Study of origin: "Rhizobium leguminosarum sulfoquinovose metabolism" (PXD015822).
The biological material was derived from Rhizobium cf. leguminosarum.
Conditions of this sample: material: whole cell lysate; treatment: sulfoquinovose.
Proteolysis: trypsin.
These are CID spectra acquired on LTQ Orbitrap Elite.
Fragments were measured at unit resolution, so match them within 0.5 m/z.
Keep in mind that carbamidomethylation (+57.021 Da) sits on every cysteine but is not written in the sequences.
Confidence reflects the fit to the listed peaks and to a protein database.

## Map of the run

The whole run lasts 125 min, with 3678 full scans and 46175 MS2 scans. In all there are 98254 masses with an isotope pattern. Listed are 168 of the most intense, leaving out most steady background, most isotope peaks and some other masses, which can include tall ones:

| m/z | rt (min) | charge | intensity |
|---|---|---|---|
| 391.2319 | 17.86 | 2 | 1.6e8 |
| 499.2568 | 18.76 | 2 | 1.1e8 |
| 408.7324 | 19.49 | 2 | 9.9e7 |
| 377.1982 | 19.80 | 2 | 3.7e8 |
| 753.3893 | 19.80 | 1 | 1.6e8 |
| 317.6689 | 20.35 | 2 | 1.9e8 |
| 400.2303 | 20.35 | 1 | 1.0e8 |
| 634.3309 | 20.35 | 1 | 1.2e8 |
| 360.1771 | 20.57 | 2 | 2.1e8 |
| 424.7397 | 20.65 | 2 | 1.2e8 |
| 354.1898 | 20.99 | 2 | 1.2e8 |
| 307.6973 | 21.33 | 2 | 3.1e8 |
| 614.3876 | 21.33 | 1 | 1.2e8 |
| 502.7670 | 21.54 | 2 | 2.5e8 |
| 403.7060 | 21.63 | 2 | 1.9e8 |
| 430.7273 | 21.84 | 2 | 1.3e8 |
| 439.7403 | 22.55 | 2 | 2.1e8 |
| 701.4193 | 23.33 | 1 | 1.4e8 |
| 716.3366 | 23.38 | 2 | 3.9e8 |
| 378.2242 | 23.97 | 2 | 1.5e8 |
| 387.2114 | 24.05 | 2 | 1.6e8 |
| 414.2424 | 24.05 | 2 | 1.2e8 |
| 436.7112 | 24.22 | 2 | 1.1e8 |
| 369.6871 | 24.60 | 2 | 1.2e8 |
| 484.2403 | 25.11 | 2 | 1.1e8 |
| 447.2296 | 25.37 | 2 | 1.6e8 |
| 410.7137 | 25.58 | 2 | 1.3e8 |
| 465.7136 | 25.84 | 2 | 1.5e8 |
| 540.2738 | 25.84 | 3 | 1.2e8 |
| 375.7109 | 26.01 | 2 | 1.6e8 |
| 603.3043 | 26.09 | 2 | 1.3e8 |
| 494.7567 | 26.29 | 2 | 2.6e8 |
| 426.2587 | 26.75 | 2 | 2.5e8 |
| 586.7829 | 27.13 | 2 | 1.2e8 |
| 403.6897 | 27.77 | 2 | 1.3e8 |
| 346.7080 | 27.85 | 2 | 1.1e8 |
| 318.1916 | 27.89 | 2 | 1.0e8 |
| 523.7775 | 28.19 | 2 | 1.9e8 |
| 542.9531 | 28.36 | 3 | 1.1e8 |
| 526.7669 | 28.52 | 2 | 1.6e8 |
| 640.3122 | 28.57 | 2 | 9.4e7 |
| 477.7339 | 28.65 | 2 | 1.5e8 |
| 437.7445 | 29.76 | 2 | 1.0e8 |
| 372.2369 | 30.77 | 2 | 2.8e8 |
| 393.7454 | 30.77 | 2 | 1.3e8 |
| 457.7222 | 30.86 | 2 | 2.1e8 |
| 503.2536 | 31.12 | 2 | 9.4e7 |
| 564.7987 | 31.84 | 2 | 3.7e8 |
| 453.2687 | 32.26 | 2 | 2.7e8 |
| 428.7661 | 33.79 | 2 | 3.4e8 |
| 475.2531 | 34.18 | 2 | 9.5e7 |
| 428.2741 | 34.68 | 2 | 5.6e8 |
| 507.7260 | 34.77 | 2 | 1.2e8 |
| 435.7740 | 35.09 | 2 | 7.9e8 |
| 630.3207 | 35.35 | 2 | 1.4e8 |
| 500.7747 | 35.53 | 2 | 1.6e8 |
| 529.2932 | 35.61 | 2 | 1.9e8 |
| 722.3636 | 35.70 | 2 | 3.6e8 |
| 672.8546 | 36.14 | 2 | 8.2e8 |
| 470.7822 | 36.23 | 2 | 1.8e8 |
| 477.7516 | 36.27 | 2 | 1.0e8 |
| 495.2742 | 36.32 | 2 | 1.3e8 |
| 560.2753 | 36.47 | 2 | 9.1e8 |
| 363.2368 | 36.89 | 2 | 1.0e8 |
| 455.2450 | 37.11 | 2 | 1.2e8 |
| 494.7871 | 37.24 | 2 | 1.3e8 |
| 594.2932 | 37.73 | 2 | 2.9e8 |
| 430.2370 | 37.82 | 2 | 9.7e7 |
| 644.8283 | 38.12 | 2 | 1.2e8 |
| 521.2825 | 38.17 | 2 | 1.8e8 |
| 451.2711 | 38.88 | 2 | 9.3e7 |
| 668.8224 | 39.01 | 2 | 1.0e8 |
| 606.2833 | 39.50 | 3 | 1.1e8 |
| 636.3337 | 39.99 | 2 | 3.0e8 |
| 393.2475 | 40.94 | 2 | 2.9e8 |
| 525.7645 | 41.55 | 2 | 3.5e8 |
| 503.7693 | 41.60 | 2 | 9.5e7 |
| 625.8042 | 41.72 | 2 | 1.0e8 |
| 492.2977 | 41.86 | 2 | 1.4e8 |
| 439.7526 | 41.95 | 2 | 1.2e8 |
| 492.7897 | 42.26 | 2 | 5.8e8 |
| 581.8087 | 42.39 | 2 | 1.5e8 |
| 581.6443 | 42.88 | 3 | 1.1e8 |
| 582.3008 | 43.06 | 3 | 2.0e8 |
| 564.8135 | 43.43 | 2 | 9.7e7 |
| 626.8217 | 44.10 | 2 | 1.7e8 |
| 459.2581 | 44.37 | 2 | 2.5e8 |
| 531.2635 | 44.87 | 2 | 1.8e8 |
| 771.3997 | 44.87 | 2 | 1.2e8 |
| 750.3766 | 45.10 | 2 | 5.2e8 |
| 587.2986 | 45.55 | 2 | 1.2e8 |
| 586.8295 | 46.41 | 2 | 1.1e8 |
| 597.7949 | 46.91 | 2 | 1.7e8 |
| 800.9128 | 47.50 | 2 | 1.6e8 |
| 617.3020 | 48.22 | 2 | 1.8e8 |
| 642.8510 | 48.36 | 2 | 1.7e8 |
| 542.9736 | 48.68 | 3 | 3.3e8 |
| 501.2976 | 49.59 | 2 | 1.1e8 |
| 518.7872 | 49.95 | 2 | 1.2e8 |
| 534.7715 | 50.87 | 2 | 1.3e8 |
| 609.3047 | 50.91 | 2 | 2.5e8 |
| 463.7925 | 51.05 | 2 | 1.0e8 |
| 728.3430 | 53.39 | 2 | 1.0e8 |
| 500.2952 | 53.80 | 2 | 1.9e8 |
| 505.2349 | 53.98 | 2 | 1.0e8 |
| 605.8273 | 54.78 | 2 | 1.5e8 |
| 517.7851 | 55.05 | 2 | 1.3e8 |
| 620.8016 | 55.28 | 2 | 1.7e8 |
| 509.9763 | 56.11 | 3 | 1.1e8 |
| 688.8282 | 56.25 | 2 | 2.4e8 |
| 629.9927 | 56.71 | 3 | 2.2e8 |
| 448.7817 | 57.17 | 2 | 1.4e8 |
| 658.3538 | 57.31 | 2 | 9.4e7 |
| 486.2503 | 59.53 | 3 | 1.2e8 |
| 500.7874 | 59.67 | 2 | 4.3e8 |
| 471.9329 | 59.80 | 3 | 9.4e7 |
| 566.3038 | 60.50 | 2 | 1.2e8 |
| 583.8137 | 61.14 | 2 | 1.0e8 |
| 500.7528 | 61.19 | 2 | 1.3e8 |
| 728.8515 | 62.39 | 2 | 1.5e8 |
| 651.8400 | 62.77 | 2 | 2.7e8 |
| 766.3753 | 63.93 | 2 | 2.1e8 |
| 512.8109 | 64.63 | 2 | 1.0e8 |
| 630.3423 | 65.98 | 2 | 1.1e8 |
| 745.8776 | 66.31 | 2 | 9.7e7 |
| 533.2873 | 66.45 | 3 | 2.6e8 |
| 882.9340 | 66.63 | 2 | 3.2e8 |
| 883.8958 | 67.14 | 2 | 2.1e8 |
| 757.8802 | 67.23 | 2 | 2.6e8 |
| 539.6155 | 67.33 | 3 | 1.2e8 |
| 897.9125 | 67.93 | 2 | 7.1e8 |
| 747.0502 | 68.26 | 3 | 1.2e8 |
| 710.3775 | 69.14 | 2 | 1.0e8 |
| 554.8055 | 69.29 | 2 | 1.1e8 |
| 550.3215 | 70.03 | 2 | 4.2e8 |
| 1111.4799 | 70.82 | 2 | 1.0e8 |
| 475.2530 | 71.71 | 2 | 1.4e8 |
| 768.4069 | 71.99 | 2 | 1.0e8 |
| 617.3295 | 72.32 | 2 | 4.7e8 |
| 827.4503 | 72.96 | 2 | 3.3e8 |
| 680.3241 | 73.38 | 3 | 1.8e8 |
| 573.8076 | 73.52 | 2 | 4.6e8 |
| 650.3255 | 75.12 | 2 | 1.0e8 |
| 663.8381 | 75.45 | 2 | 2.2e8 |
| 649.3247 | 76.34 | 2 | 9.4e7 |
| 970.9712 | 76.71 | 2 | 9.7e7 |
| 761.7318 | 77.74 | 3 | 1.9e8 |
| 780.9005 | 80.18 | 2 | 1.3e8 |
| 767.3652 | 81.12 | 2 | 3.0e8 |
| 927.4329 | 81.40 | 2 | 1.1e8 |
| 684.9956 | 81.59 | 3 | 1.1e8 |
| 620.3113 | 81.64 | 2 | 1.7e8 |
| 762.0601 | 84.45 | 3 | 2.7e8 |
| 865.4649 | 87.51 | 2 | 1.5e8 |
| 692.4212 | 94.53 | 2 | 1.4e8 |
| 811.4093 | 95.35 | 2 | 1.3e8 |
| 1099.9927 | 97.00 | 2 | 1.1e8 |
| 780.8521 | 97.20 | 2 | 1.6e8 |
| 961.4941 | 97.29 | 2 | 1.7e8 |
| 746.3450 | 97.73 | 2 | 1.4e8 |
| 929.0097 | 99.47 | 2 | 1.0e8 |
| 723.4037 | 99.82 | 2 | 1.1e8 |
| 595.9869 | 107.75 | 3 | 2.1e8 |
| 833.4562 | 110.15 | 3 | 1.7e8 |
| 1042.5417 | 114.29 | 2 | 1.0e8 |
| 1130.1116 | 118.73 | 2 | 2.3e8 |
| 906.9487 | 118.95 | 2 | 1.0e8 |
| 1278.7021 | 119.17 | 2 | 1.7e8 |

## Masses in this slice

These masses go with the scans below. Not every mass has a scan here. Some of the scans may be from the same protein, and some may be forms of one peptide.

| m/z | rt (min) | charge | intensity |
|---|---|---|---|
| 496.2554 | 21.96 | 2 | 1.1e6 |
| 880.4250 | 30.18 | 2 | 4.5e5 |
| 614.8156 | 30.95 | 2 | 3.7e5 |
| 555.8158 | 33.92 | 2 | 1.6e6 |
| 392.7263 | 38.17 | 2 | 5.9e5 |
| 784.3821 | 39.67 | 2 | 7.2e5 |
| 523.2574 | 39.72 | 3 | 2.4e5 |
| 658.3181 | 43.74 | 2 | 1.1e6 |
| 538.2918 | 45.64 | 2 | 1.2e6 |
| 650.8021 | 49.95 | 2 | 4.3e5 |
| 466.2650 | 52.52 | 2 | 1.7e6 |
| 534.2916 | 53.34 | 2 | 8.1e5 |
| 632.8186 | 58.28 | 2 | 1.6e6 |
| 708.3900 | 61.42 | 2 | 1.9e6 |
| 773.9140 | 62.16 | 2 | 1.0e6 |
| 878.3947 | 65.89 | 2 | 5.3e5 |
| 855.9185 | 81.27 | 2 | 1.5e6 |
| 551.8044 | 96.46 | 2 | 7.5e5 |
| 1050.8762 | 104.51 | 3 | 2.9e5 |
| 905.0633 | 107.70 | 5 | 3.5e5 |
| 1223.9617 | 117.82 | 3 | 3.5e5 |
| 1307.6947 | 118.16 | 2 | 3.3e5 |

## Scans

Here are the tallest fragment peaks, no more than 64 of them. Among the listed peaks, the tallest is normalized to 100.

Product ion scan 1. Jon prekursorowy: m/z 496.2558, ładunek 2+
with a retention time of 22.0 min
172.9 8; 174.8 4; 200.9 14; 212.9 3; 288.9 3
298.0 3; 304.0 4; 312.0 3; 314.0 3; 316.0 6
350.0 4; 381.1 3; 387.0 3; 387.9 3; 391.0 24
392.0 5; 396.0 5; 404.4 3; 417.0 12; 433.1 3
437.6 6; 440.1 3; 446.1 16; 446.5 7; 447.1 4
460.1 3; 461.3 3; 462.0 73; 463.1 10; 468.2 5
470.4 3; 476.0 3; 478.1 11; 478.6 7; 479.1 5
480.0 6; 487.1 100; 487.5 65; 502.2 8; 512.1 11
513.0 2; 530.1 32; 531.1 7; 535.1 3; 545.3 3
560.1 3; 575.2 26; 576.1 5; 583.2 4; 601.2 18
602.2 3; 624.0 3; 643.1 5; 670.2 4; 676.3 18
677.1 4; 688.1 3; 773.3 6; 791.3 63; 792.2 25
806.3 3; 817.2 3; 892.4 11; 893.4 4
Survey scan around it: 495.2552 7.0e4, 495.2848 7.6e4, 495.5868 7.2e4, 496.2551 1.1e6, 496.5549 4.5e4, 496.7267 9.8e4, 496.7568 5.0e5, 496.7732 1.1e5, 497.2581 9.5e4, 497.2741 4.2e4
Possible identities:
1. VTDTLASER (99%)
From: Signal recognition particle receptor FtsY (ftsY, A0AAJ3DYB0, Rhizobium laguerreae)
Labelled peaks:
- y2, 304.0
- y3, 391.0
- y4, 462.0
- y5, 575.2
- y6, 676.3
- y7, 791.3
- y8, 892.4
- b2, 200.9
- b3, 316.0
- b4, 417.0
- b5, 530.1
- b6, 601.2
- b8, 817.2
- y7-H2O, 773.3
- b3-H2O, 298.0
- b5-H2O, 512.1
- b6-H2O, 583.2
- b7-H2O, 670.2
- a2, 172.9
- a5, 502.2
- prec-H2O++, 487.1
- y3 isotope, 392.0
- y4 isotope, 463.1
- b5-H2O isotope, 513.0
- b5 isotope, 531.1
- y5 isotope, 576.1
- b6 isotope, 602.2
- y6 isotope, 677.1
- y7 isotope, 792.2
- y8 isotope, 893.4

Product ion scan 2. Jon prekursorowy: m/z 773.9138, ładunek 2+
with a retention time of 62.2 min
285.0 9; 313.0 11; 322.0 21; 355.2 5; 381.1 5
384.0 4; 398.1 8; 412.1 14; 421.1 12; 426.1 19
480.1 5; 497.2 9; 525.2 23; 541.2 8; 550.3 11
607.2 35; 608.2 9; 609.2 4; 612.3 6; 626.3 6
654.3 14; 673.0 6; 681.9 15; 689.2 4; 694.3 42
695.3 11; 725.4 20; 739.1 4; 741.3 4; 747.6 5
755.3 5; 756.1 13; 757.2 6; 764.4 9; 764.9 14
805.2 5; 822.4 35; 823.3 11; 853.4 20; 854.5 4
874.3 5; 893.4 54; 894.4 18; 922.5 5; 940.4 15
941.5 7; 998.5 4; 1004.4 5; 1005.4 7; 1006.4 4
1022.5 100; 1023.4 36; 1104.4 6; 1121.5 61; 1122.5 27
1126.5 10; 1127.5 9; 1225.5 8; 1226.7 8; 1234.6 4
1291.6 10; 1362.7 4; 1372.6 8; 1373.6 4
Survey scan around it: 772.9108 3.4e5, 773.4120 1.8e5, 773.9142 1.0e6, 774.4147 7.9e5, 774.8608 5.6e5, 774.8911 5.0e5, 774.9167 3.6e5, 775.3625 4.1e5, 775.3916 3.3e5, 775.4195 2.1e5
Possible identities:
1. IAAGLVEAQSGEVFR (99%)
From: Elongation factor 3 (A4A59_06910, A0A154ISJ3, Rhizobium leguminosarum)
Labelled peaks:
- y2, 322.0
- y3, 421.1
- y4, 550.3
- y5, 607.2
- y6, 694.3
- y7, 822.4
- y7++, 412.1
- y8, 893.4
- y9, 1022.5
- y10, 1121.5
- y11, 1234.6
- y12, 1291.6
- y13, 1362.7
- y13++, 681.9
- b4, 313.0
- b5, 426.1
- b6, 525.2
- b7, 654.3
- b8, 725.4
- b9, 853.4
- b10, 940.4
- b12, 1126.5
- b13, 1225.5
- b14, 1372.6
- y7-NH3, 805.2
- y9-H2O, 1004.4
- y9-NH3, 1005.4
- y10-NH3, 1104.4
- b10-H2O, 922.5
- a5, 398.1
- a6, 497.2
- a7, 626.3
- prec-H2O++, 764.9
- y5 isotope, 608.2
- y6 isotope, 695.3
- y7 isotope, 823.3
- b9 isotope, 854.5
- y8 isotope, 894.4
- b10 isotope, 941.5
- y9-NH3 isotope, 1006.4
- y9 isotope, 1023.4
- y10 isotope, 1122.5
- b14 isotope, 1373.6

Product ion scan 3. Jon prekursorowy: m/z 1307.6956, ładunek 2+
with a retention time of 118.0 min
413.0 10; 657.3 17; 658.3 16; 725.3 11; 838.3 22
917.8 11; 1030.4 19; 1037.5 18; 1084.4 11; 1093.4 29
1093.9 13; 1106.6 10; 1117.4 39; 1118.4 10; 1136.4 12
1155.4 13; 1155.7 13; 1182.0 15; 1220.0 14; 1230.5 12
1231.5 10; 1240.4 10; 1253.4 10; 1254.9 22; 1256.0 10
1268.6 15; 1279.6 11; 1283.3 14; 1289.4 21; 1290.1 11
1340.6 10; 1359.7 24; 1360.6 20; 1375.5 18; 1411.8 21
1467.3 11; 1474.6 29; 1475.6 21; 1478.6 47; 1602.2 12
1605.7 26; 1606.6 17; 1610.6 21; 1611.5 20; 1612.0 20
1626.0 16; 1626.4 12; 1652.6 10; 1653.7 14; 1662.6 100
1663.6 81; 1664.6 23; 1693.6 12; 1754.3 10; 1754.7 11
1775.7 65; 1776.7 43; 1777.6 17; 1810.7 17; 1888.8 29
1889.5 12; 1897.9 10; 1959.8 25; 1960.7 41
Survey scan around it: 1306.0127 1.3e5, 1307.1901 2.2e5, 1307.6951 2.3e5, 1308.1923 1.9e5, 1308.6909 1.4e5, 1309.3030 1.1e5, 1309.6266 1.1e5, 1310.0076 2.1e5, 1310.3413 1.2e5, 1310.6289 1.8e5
Possible identities:
1. ALQDIIAILGMDELSEEDKIAVAR via the M+1 peak (90%)
From: ATP synthase subunit beta (atpD, A0A7Y2W7B3, Rhizobium laguerreae)
Labelled peaks:
- y6, 657.3
- y9, 1030.4
- y10, 1117.4
- y11, 1230.5
- y12, 1359.7
- y13, 1474.6
- y14, 1605.7
- y15, 1662.6
- y16, 1775.7
- y17, 1888.8
- y18, 1959.8
- y20++, 1093.4
- b7, 725.3
- b8, 838.3
- b23++, 1220.0
- b14-H2O, 1478.6
- y10 isotope, 1118.4
- y11 isotope, 1231.5
- y12 isotope, 1360.6
- y13 isotope, 1475.6
- y14 isotope, 1606.6
- y15 isotope, 1663.6
- y16 isotope, 1776.7

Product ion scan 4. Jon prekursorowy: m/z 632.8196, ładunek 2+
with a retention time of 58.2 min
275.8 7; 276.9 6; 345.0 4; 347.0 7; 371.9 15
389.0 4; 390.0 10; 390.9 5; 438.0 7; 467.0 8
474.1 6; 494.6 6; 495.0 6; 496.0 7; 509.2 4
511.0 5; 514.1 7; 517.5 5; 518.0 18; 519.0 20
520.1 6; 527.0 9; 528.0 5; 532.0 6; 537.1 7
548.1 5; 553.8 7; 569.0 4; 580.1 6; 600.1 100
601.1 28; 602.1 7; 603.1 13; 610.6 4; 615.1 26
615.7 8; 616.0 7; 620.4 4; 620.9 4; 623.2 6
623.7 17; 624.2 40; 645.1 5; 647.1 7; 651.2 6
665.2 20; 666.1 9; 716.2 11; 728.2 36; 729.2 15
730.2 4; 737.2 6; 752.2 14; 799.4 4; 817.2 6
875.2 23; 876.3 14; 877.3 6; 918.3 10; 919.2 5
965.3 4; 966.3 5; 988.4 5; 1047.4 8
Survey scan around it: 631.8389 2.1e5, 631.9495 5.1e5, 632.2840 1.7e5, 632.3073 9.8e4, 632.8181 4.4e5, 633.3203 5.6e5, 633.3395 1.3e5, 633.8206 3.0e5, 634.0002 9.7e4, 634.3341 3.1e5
Possible identities:
1. EFLFQPEQAR (45%)
2. none of these (55%)
From: Elongation factor 3 (A4A59_06910, A0A154ISJ3, Rhizobium leguminosarum), if the peptide is right
Labelled peaks:
- y5, 600.1
- y6, 728.2
- y7, 875.2
- y7++, 438.0
- y8, 988.4
- y8++, 494.6
- b3, 390.0
- b4, 537.1
- b5, 665.2
- b3-H2O, 371.9
- b4-H2O, 519.0
- b5-H2O, 647.1
- a4, 509.2
- prec-H2O++, 623.7
- b4-H2O isotope, 520.1
- y5 isotope, 601.1
- b5 isotope, 666.1
- y6 isotope, 729.2
- y7 isotope, 876.3

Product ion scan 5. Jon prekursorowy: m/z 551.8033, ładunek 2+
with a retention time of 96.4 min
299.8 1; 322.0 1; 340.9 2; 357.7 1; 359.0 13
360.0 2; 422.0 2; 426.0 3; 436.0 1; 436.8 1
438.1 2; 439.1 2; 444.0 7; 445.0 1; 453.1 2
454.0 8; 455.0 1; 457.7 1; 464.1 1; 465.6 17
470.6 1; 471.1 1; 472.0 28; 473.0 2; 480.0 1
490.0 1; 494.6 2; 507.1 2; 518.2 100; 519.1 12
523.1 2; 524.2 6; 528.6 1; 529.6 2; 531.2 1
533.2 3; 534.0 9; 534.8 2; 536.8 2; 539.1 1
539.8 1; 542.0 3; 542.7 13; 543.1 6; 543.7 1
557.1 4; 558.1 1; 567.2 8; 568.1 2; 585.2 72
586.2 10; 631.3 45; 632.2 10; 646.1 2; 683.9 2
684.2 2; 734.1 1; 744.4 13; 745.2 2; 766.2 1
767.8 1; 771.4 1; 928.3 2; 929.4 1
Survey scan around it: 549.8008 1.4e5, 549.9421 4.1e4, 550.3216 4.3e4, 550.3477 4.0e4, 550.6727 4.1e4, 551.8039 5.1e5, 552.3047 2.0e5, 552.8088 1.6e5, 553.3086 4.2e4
Possible identities:
1. GDWLLPVFR (99%)
From: Glycosyl hydrolase (GR257_16555, A0A7K3VIR2, Rhizobium leguminosarum)
Labelled peaks:
- y4, 518.2
- y5, 631.3
- y6, 744.4
- y7++, 465.6
- b3, 359.0
- b4, 472.0
- b5, 585.2
- b8, 928.3
- b3-H2O, 340.9
- b4-H2O, 454.0
- b5-H2O, 567.2
- a4, 444.0
- a5, 557.1
- prec-H2O++, 542.7
- b3 isotope, 360.0
- b4-H2O isotope, 455.0
- b4 isotope, 473.0
- y4 isotope, 519.1
- b5-H2O isotope, 568.1
- b5 isotope, 586.2
- y5 isotope, 632.2
- y6 isotope, 745.2
- b8 isotope, 929.4

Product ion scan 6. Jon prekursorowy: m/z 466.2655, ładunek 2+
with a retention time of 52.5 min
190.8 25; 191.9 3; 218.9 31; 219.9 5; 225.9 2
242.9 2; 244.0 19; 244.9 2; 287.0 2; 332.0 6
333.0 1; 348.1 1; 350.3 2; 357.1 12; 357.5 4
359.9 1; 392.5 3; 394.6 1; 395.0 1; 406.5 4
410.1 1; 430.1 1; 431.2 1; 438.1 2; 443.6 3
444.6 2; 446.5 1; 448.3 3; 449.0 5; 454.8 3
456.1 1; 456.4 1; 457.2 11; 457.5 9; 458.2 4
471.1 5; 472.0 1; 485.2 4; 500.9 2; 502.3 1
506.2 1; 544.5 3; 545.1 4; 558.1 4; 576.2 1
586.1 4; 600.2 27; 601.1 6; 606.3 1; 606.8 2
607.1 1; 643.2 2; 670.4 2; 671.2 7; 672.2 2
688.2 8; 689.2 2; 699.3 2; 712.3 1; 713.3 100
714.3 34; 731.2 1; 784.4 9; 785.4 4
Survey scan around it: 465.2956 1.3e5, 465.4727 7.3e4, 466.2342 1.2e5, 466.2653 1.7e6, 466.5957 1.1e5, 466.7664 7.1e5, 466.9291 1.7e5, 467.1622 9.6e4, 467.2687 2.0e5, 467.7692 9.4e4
Possible identities:
1. FALENLPK (99%)
From: Elongation factor 3 (A4A59_06910, A0A154ISJ3, Rhizobium leguminosarum)
Labelled peaks:
- y2, 244.0
- y3, 357.1
- y4, 471.1
- y5, 600.2
- y6, 713.3
- y7, 784.4
- b2, 218.9
- b3, 332.0
- b6, 688.2
- b5-NH3, 558.1
- b6-NH3, 671.2
- a2, 190.8
- prec-H2O++, 457.2
- y4 isotope, 472.0
- y5 isotope, 601.1
- b6-NH3 isotope, 672.2
- b6 isotope, 689.2
- y6 isotope, 714.3

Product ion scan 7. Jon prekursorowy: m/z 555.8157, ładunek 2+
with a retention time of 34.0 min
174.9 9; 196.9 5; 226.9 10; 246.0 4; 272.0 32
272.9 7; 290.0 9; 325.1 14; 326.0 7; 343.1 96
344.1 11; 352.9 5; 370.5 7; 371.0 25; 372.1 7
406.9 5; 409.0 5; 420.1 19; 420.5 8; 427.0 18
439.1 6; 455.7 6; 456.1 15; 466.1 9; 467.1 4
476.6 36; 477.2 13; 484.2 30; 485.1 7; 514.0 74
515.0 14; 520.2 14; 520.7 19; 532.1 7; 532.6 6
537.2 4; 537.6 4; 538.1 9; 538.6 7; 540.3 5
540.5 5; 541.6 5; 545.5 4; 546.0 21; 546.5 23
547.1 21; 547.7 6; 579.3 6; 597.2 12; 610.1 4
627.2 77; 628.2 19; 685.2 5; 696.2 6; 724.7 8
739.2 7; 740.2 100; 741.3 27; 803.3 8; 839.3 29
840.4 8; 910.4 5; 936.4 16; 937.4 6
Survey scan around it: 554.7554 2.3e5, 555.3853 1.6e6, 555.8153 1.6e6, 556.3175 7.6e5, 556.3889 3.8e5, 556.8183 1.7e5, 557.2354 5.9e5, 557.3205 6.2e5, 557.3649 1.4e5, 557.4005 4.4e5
Possible identities:
1. SALVLISHDR (99%)
From: Elongation factor 3 (A4A59_06910, A0A154ISJ3, Rhizobium leguminosarum)
Labelled peaks:
- y1, 174.9
- y2, 290.0
- y3, 427.0
- y4, 514.0
- y5, 627.2
- y6, 740.2
- y6++, 370.5
- y7, 839.3
- y7++, 420.1
- y8++, 476.6
- b3, 272.0
- b4, 371.0
- b5, 484.2
- b6, 597.2
- b9, 936.4
- y3-H2O, 409.0
- y5-NH3, 610.1
- b5-H2O, 466.1
- b6-H2O, 579.3
- b8-H2O, 803.3
- a4, 343.1
- a5, 456.1
- prec-H2O++, 546.5
- b4 isotope, 372.1
- b5 isotope, 485.1
- y4 isotope, 515.0
- y5 isotope, 628.2
- y6 isotope, 741.3
- y7 isotope, 840.4
- b9 isotope, 937.4

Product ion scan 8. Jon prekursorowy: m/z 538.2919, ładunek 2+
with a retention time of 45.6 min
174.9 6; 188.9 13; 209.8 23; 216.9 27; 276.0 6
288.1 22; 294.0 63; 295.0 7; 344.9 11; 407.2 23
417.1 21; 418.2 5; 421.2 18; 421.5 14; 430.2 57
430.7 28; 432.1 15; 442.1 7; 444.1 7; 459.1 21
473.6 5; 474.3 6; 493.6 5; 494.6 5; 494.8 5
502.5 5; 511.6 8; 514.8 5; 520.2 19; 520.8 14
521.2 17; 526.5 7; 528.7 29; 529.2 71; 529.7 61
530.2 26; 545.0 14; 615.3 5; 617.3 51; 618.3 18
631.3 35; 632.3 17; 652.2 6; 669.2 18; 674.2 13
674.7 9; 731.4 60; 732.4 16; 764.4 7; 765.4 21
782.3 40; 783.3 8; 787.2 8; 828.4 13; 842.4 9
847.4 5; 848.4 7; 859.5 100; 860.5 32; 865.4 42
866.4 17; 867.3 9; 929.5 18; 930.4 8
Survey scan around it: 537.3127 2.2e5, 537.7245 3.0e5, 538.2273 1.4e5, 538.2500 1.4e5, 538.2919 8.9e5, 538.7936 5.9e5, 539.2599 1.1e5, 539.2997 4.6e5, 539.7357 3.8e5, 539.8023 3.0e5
Possible identities:
1. SEQNPLIFK (99%)
From: Glycosyl hydrolase (GR257_16555, A0A7K3VIR2, Rhizobium leguminosarum)
Labelled peaks:
- y2, 294.0
- y3, 407.2
- y4, 520.2
- y5, 617.3
- y6, 731.4
- y7, 859.5
- y7++, 430.2
- b2, 216.9
- b3, 344.9
- b4, 459.1
- b6, 669.2
- b7, 782.3
- b8, 929.5
- y2-H2O, 276.0
- y7-NH3, 842.4
- b4-NH3, 442.1
- b6-NH3, 652.2
- b7-H2O, 764.4
- b7-NH3, 765.4
- prec-H2O++, 529.2
- y5 isotope, 618.3
- y6 isotope, 732.4
- b7 isotope, 783.3
- y7 isotope, 860.5
- b8 isotope, 930.4

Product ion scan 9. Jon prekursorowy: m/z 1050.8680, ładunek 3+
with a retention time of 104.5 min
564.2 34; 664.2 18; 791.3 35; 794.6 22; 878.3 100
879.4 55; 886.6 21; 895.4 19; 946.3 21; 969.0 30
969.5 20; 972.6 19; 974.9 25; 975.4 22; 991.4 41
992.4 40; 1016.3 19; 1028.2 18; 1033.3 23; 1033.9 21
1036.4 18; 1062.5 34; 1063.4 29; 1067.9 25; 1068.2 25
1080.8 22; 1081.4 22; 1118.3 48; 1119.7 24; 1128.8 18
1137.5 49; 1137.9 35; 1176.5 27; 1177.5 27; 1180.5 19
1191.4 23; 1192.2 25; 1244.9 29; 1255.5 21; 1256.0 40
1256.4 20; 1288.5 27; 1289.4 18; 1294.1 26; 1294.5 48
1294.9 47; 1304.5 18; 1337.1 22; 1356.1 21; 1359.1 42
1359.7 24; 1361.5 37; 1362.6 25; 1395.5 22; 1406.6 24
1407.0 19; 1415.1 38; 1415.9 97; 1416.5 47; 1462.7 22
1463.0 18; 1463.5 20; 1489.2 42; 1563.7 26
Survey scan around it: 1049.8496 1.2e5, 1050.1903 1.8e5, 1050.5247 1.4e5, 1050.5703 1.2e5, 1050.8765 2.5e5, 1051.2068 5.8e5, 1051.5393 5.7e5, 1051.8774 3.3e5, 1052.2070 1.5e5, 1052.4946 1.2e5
Possible identities:
1. LDPDAPHTVLQTLDATTGQNALSQVEIFR (99%)
From: Signal recognition particle receptor FtsY (ftsY, A0AAJ3DYB0, Rhizobium laguerreae)
Labelled peaks:
- y4, 564.2
- y6, 791.3
- y7, 878.3
- y8, 991.4
- y9, 1062.5
- y10, 1176.5
- y11, 1304.5
- y12, 1361.5
- y13, 1462.7
- y14, 1563.7
- y25++, 1356.1
- y27+++, 974.9
- b9, 946.3
- b12, 1288.5
- b17++, 895.4
- b22++, 1137.5
- b23++, 1180.5
- b24++, 1244.9
- b25++, 1294.5
- b26++, 1359.1
- b27++, 1415.1
- b28++, 1489.2
- b17-H2O++, 886.6
- y7 isotope, 879.4
- y9 isotope, 1063.4
- b12 isotope, 1289.4
- y12 isotope, 1362.6

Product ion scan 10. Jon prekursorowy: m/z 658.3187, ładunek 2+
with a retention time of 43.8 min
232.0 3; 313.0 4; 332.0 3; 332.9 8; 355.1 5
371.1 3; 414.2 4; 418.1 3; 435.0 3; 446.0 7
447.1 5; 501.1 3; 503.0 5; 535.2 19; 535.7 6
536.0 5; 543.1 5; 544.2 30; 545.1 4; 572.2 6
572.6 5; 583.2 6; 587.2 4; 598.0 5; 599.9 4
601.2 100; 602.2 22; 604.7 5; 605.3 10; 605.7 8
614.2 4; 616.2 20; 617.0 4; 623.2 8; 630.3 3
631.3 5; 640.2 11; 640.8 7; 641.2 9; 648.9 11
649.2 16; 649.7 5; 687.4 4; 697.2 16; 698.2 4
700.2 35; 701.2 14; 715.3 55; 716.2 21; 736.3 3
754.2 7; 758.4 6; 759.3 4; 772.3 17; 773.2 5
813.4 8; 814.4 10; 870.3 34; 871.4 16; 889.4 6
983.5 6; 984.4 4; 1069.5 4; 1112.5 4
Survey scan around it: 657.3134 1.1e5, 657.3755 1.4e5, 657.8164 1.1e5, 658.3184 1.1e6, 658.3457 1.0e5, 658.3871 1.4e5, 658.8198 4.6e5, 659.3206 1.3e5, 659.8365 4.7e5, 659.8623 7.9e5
Possible identities:
1. GDCIGLVGPN(+0.98)GAGK (99%)
From: Elongation factor 3 (A4A59_06910, A0A154ISJ3, Rhizobium leguminosarum)
Labelled peaks:
- y4, 332.0
- y5, 447.1
- y6, 544.2
- y7, 601.2
- y8, 700.2
- y9, 813.4
- y10, 870.3
- y11, 983.5
- y12++, 572.2
- b3, 332.9
- b4, 446.0
- b5, 503.0
- b6, 616.2
- b7, 715.3
- b8, 772.3
- b12, 1112.5
- y7-H2O, 583.2
- b7-H2O, 697.2
- b8-H2O, 754.2
- a4, 418.1
- prec-H2O++, 649.2
- y6 isotope, 545.1
- y7 isotope, 602.2
- b7-H2O isotope, 698.2
- y8 isotope, 701.2
- b7 isotope, 716.2
- b8 isotope, 773.2
- y10 isotope, 871.4

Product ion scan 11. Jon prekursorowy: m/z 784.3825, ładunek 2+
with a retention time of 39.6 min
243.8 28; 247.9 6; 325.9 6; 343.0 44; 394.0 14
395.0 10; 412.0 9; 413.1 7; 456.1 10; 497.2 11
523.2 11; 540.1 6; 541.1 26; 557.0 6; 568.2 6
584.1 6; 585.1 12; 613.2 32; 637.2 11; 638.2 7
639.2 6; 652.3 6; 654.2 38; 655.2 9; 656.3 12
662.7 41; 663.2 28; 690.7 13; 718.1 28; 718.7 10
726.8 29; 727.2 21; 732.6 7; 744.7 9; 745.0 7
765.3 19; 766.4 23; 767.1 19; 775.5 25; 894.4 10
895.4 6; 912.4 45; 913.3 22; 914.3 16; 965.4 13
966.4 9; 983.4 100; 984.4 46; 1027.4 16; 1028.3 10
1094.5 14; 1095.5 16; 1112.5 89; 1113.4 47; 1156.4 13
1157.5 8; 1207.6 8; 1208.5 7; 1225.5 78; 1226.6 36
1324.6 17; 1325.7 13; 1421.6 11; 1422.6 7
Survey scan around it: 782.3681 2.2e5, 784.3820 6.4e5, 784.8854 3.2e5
Possible identities:
1. DQVLEAEELEQHK (99%)
From: Elongation factor 3 (A4A59_06910, A0A154ISJ3, Rhizobium leguminosarum)
Labelled peaks:
- y3, 412.0
- y4, 541.1
- y5, 654.2
- y7, 912.4
- y8, 983.4
- y9, 1112.5
- y10, 1225.5
- y10++, 613.2
- y11, 1324.6
- y11++, 662.7
- y12++, 726.8
- b3, 343.0
- b4, 456.1
- b5, 585.1
- b6, 656.3
- b9, 1027.4
- b10, 1156.4
- b12, 1421.6
- y4-H2O, 523.2
- y5-NH3, 637.2
- y6-H2O, 765.3
- y7-H2O, 894.4
- y8-H2O, 965.4
- y9-H2O, 1094.5
- y9-NH3, 1095.5
- y10-H2O, 1207.6
- b3-NH3, 325.9
- b5-NH3, 568.2
- prec-H2O++, 775.5
- y5 isotope, 655.2
- y7-H2O isotope, 895.4
- y7 isotope, 913.3
- y8 isotope, 984.4
- b9 isotope, 1028.3
- y9 isotope, 1113.4
- b10 isotope, 1157.5
- y10 isotope, 1226.6
- y11 isotope, 1325.7
- b12 isotope, 1422.6

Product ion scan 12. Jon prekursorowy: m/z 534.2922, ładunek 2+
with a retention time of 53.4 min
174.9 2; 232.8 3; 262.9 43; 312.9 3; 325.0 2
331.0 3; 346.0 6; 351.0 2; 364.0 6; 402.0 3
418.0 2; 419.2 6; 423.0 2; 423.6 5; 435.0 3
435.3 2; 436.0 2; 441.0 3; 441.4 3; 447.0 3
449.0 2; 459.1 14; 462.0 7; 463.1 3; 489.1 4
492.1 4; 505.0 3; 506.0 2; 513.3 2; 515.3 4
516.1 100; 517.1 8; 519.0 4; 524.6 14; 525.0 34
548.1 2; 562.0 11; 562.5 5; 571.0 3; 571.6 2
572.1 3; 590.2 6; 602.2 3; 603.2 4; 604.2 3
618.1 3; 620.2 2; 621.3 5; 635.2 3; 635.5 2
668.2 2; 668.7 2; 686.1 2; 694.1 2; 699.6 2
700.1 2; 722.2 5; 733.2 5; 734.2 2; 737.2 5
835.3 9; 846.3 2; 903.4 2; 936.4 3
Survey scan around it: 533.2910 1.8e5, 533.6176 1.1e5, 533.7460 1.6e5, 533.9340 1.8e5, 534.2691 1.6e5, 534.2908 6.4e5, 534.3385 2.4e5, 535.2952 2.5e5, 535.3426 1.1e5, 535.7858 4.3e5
Possible identities:
1. MTLTPTLYK (95%)
From: DUF952 domain-containing protein (HFO42_31990, A0AAJ1AF23, Rhizobium leguminosarum)
Labelled peaks:
- y4++, 262.9
- y5, 621.3
- y6, 722.2
- y7, 835.3
- y8, 936.4
- b2, 232.8
- b3, 346.0
- b4, 447.0
- y5-H2O, 603.2
- b8-H2O, 903.4
- prec-H2O++, 525.0

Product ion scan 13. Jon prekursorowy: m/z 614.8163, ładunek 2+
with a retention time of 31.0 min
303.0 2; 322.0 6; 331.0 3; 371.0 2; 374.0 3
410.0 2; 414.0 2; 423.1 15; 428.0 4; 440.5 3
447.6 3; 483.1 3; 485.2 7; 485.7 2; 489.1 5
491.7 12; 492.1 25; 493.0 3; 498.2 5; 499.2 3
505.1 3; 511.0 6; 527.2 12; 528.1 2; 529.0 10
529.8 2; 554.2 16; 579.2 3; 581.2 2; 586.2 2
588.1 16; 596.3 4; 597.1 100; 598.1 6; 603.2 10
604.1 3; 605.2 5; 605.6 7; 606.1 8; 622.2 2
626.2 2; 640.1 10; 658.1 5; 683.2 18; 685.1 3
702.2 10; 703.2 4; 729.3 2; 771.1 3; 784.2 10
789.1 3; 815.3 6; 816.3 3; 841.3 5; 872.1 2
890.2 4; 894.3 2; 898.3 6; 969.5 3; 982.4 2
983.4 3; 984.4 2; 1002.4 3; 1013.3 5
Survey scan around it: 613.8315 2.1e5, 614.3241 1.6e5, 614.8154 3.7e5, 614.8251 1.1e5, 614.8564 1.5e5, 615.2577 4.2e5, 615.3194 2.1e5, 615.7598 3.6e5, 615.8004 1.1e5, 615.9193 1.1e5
Possible identities:
1. GENLLVNGEQR (90%)
From: Elongation factor 3 (A4A59_06910, A0A154ISJ3, Rhizobium leguminosarum)
Labelled peaks:
- y2, 303.0
- y4, 489.1
- y5, 603.2
- y6, 702.2
- y7, 815.3
- b5, 527.2
- b6, 626.2
- b5 isotope, 528.1
- y5 isotope, 604.1
- y6 isotope, 703.2
- y7 isotope, 816.3

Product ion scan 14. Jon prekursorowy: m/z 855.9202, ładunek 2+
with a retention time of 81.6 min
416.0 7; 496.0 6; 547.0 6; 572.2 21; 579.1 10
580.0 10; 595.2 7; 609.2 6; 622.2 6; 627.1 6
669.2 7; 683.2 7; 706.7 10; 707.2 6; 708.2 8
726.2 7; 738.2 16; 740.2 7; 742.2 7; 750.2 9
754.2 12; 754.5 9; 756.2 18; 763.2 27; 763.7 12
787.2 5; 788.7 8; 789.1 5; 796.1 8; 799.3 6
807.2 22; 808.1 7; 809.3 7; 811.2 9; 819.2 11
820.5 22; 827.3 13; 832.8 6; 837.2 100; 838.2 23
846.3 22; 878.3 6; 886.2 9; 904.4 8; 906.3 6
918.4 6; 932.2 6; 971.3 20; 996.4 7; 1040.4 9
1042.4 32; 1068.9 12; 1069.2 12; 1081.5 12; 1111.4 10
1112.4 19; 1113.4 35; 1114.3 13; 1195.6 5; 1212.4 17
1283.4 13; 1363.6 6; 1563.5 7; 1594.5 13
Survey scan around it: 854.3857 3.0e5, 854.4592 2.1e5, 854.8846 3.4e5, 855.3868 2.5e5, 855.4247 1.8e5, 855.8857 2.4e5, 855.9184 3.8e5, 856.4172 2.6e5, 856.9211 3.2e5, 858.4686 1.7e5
Possible identities:
1. LGADAAGLAYDAFEQAK (90%)
From: Signal recognition particle receptor FtsY (ftsY, A0AAJ3DYB0, Rhizobium laguerreae)
Labelled peaks:
- y5, 622.2
- y8, 971.3
- y9, 1042.4
- y11, 1212.4
- y12, 1283.4
- y16++, 799.3
- b8, 669.2
- b9, 740.2
- y11-NH3, 1195.6

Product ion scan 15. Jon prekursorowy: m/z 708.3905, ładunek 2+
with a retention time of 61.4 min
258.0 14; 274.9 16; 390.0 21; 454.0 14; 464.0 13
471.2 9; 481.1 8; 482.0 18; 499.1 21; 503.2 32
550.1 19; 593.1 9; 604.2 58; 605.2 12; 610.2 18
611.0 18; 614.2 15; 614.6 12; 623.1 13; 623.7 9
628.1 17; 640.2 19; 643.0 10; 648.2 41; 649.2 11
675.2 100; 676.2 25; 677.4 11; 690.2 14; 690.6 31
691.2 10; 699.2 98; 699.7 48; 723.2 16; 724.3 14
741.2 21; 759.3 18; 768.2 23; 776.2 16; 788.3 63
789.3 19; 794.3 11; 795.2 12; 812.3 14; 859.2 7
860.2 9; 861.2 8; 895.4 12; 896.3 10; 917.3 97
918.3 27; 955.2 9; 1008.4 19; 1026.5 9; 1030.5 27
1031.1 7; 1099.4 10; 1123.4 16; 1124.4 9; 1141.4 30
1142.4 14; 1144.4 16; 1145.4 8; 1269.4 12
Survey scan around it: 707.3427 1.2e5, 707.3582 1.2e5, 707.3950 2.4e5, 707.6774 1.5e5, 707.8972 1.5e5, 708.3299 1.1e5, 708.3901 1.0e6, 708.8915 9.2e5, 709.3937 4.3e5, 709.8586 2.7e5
Possible identities:
1. LGTNLEIATLDQK (99%)
From: Elongation factor 3 (A4A59_06910, A0A154ISJ3, Rhizobium leguminosarum)
Labelled peaks:
- y2, 274.9
- y3, 390.0
- y4, 503.2
- y5, 604.2
- y6, 675.2
- y7, 788.3
- y8, 917.3
- y9, 1030.5
- y10, 1144.4
- y11++, 623.1
- b5, 499.1
- b6, 628.1
- b7, 741.2
- b8, 812.3
- b10, 1026.5
- b11, 1141.4
- b12, 1269.4
- y2-NH3, 258.0
- b5-H2O, 481.1
- b5-NH3, 482.0
- b6-H2O, 610.2
- b7-H2O, 723.2
- b8-H2O, 794.3
- b8-NH3, 795.2
- b9-H2O, 895.4
- b10-H2O, 1008.4
- b11-H2O, 1123.4
- a5, 471.2
- prec-H2O++, 699.2
- y5 isotope, 605.2
- y6 isotope, 676.2
- y7 isotope, 789.3
- y8 isotope, 918.3
- b11 isotope, 1142.4
- y10 isotope, 1145.4

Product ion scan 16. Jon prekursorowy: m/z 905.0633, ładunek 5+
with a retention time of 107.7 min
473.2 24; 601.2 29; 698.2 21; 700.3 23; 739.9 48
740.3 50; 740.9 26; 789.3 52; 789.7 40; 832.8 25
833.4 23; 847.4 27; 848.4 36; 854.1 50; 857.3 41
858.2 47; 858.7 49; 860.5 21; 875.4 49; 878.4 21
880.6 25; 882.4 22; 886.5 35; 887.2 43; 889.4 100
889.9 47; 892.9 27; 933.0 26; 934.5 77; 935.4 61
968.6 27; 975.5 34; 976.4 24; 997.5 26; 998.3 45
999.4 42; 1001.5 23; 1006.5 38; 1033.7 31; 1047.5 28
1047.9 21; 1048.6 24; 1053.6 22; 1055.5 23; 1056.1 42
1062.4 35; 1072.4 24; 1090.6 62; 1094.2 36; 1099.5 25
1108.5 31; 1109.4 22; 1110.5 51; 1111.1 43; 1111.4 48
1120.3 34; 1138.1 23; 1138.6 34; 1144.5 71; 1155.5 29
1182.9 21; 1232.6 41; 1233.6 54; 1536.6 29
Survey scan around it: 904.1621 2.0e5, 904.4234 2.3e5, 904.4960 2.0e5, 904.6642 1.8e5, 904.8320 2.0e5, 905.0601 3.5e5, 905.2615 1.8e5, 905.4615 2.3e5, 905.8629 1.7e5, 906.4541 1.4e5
Possible identities: no reliable match

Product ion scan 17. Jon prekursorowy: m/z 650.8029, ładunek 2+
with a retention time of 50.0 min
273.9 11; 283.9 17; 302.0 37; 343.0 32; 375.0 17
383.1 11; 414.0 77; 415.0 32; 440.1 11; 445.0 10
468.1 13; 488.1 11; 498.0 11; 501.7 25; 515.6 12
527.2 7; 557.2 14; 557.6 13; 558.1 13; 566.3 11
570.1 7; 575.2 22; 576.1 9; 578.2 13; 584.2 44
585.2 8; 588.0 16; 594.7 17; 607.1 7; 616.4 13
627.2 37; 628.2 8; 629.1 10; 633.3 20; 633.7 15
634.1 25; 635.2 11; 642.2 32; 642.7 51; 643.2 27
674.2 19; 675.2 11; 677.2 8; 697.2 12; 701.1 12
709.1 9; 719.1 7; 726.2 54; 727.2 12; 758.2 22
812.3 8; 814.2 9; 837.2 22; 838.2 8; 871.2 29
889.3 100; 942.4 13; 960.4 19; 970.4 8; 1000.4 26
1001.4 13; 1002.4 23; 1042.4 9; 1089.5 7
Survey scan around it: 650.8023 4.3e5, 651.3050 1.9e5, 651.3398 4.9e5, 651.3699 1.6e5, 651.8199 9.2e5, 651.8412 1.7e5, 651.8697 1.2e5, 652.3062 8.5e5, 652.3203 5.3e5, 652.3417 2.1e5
Possible identities: no peptide assigned

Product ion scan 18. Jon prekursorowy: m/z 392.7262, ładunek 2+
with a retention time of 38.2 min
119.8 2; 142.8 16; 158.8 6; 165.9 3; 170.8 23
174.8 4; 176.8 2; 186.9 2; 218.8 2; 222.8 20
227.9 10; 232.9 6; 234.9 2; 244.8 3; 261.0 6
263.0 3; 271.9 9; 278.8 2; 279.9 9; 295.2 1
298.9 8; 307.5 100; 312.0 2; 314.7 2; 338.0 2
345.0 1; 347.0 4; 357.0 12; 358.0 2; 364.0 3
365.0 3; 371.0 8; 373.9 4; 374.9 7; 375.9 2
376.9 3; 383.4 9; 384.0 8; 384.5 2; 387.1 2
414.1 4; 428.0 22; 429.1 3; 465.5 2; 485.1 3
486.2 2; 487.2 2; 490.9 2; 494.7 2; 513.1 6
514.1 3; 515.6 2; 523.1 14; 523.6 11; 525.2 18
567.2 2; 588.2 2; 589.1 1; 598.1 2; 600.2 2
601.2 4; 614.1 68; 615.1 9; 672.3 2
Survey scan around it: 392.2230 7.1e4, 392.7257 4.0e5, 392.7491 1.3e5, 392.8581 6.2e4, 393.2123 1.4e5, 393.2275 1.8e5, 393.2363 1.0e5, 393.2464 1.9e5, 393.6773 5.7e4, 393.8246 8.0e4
Possible identities:
1. AVWGVPR (98%)
From: Glycosyl hydrolase (GR257_16555, A0A7K3VIR2, Rhizobium leguminosarum)
Labelled peaks:
- y1, 174.8
- y2, 271.9
- y3, 371.0
- y4, 428.0
- y5, 614.1
- y5++, 307.5
- b2, 170.8
- b3, 357.0
- b4, 414.1
- b5, 513.1
- a2, 142.8
- a5, 485.1
- prec-H2O++, 383.4
- imm(W), 158.8
- b3 isotope, 358.0
- y4 isotope, 429.1
- y5 isotope, 615.1

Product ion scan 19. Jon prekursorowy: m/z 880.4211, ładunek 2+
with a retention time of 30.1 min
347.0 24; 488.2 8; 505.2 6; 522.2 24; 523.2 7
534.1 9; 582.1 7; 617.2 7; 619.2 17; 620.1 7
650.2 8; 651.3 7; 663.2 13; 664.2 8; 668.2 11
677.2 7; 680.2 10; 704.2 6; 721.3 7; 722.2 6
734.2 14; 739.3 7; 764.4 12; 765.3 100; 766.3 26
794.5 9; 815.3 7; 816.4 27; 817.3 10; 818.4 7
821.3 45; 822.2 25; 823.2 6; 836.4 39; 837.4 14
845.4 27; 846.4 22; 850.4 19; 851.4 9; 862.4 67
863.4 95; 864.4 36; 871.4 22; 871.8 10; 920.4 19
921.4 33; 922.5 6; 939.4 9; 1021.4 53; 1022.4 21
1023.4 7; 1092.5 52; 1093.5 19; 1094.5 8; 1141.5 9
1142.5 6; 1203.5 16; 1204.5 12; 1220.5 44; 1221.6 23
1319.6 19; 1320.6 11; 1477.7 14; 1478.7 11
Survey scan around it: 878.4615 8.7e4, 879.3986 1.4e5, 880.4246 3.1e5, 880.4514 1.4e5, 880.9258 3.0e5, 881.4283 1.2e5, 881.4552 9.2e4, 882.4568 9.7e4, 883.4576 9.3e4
Possible identities:
1. GPQGTVQATVSDAQESGK (99%)
From: Elongation factor 3 (A4A59_06910, A0A154ISJ3, Rhizobium leguminosarum)
Labelled peaks:
- y6, 619.2
- y7, 734.2
- y8, 821.3
- y9, 920.4
- y10, 1021.4
- y11, 1092.5
- y12, 1220.5
- y13, 1319.6
- y15, 1477.7
- b7, 668.2
- b8, 739.3
- b10, 939.4
- b12, 1141.5
- y12-NH3, 1203.5
- y16-H2O++, 794.5
- b6-H2O, 522.2
- b7-H2O, 650.2
- b8-H2O, 721.3
- b10-H2O, 921.4
- prec-H2O++, 871.4
- y6 isotope, 620.1
- y8 isotope, 822.2
- y10 isotope, 1022.4
- y11 isotope, 1093.5
- b12 isotope, 1142.5
- y12-NH3 isotope, 1204.5
- y12 isotope, 1221.6
- y13 isotope, 1320.6
- y15 isotope, 1478.7

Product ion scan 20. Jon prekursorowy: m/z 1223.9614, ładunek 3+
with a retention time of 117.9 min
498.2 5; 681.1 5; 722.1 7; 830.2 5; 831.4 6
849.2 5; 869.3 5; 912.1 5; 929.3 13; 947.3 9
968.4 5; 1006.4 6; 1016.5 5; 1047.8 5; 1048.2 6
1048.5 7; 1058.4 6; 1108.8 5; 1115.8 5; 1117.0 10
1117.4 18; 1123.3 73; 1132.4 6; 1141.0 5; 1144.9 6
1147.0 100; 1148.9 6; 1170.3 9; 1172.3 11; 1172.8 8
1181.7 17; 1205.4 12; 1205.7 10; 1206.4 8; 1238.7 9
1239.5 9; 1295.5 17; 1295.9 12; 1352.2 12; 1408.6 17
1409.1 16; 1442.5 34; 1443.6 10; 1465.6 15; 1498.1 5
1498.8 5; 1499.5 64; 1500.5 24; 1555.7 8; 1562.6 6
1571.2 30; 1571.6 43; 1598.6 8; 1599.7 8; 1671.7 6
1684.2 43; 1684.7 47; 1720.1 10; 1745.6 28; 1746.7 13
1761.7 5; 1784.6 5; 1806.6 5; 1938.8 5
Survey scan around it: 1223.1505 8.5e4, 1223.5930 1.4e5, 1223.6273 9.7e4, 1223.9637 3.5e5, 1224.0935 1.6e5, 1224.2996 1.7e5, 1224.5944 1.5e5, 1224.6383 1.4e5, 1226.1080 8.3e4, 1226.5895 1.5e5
Possible identities:
1. VMAPEPDILLLDEPTNHLDLPTIEWLEGELQK via the M+1 peak (85%)
2. none of these (15%)
From: Elongation factor 3 (A4A59_06910, A0A154ISJ3, Rhizobium leguminosarum)
Labelled peaks:
- y12, 1442.5
- y13, 1555.7
- y19++, 1117.4
- y20++, 1181.7
- y21++, 1239.5
- y22++, 1295.5
- y23++, 1352.2
- y24++, 1409.1
- y25++, 1465.6
- y27++, 1571.6
- y29++, 1684.7
- y29+++, 1123.3
- y30++, 1720.1
- y30+++, 1147.0
- y20-H2O++, 1172.8
- y12 isotope, 1443.6

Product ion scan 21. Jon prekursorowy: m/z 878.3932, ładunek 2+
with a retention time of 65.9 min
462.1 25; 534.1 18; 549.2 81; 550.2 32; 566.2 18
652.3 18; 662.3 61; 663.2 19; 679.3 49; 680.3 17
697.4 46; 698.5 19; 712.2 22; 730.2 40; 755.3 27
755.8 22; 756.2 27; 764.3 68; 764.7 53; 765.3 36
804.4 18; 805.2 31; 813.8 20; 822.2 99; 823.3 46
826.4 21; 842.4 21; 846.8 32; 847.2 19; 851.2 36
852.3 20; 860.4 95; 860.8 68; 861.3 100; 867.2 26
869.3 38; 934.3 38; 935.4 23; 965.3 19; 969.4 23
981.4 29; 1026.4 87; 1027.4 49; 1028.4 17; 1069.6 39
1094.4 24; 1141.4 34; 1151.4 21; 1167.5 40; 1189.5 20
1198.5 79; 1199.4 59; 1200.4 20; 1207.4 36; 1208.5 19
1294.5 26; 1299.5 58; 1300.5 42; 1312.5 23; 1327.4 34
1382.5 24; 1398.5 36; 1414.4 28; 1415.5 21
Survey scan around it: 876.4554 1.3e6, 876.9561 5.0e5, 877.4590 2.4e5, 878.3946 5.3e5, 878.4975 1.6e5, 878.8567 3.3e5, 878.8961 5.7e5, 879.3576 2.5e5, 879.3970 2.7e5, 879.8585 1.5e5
Possible identities:
1. IDLDTGDGFCLSNNSK (99%)
From: Glycosyl hydrolase (GR257_16555, A0A7K3VIR2, Rhizobium leguminosarum)
Labelled peaks:
- y4, 462.1
- y5, 549.2
- y6, 662.3
- y7, 822.2
- y8, 969.4
- y9, 1026.4
- y10, 1141.4
- y11, 1198.5
- y12, 1299.5
- y13, 1414.4
- y14++, 764.3
- b7, 730.2
- b9, 934.3
- b10, 1094.4
- b11, 1207.4
- b12, 1294.5
- y7-H2O, 804.4
- y14-H2O++, 755.3
- b7-H2O, 712.2
- b11-H2O, 1189.5
- prec-H2O++, 869.3
- y5 isotope, 550.2
- y6 isotope, 663.2
- y7 isotope, 823.3
- b9 isotope, 935.4
- y9 isotope, 1027.4
- y11 isotope, 1199.4
- b11 isotope, 1208.5
- y12 isotope, 1300.5
- y13 isotope, 1415.5

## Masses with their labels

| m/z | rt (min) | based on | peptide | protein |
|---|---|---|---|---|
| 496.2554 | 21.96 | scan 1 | VTDTLASER | ftsY |
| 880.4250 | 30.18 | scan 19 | GPQGTVQATVSDAQESGK | Elongation factor 3 (A0A154ISJ3) |
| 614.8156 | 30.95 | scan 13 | GENLLVNGEQR | Elongation factor 3 (A0A154ISJ3) |
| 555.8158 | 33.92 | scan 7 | SALVLISHDR | Elongation factor 3 (A0A154ISJ3) |
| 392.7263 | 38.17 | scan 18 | AVWGVPR | Glycosyl hydrolase (A0A7K3VIR2) |
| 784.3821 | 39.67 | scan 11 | DQVLEAEELEQHK | Elongation factor 3 (A0A154ISJ3) |
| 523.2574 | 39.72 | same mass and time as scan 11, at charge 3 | DQVLEAEELEQHK | Elongation factor 3 (A0A154ISJ3) |
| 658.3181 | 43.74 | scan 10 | GDCIGLVGPN(+0.98)GAGK | Elongation factor 3 (A0A154ISJ3) |
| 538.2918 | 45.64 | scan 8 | SEQNPLIFK | Glycosyl hydrolase (A0A7K3VIR2) |
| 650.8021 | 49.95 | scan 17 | unassigned | - |
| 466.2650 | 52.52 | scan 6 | FALENLPK | Elongation factor 3 (A0A154ISJ3) |
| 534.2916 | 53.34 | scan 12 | MTLTPTLYK | DUF952 domain-containing protein (A0AAJ1AF23) |
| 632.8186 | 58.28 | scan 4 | EFLFQPEQAR (only a guess) | Elongation factor 3 (A0A154ISJ3), if the peptide is right |
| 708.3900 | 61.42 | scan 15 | LGTNLEIATLDQK | Elongation factor 3 (A0A154ISJ3) |
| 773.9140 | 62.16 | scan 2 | IAAGLVEAQSGEVFR | Elongation factor 3 (A0A154ISJ3) |
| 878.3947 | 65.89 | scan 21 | IDLDTGDGFCLSNNSK | Glycosyl hydrolase (A0A7K3VIR2) |
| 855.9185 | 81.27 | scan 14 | LGADAAGLAYDAFEQAK | ftsY |
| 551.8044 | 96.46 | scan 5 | GDWLLPVFR | Glycosyl hydrolase (A0A7K3VIR2) |
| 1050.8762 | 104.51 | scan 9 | LDPDAPHTVLQTLDATTGQNALSQVEIFR | ftsY |
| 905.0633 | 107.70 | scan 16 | unassigned | - |
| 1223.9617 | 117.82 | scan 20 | VMAPEPDILLLDEPTNHLDLPTIEWLEGELQK via the M+1 peak | Elongation factor 3 (A0A154ISJ3) |
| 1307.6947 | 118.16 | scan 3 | ALQDIIAILGMDELSEEDKIAVAR via the M+1 peak | atpD |

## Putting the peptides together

- Scans 1, 9 and 14: 3 peptides of Signal recognition particle receptor FtsY (ftsY, A0AAJ3DYB0, Rhizobium laguerreae). These scans cover residues 283-291, 391-407 and 442-470 of its 532 residues.
- Scans 2, 6, 7, 10, 11, 13, 15, 19 and 20: 9 peptides of Elongation factor 3 (A4A59_06910, A0A154ISJ3, Rhizobium leguminosarum). These scans cover residues 50-64, 133-164, 167-176, 209-221, 263-280, 308-321, 341-353, 372-382 and 536-543 of its 605 residues. Scan 4 may belong here too.
- Scans 5, 8, 18 and 21: 4 peptides of Glycosyl hydrolase (GR257_16555, A0A7K3VIR2, Rhizobium leguminosarum). These scans cover residues 95-103, 162-170, 313-319 and 338-353 of its 391 residues.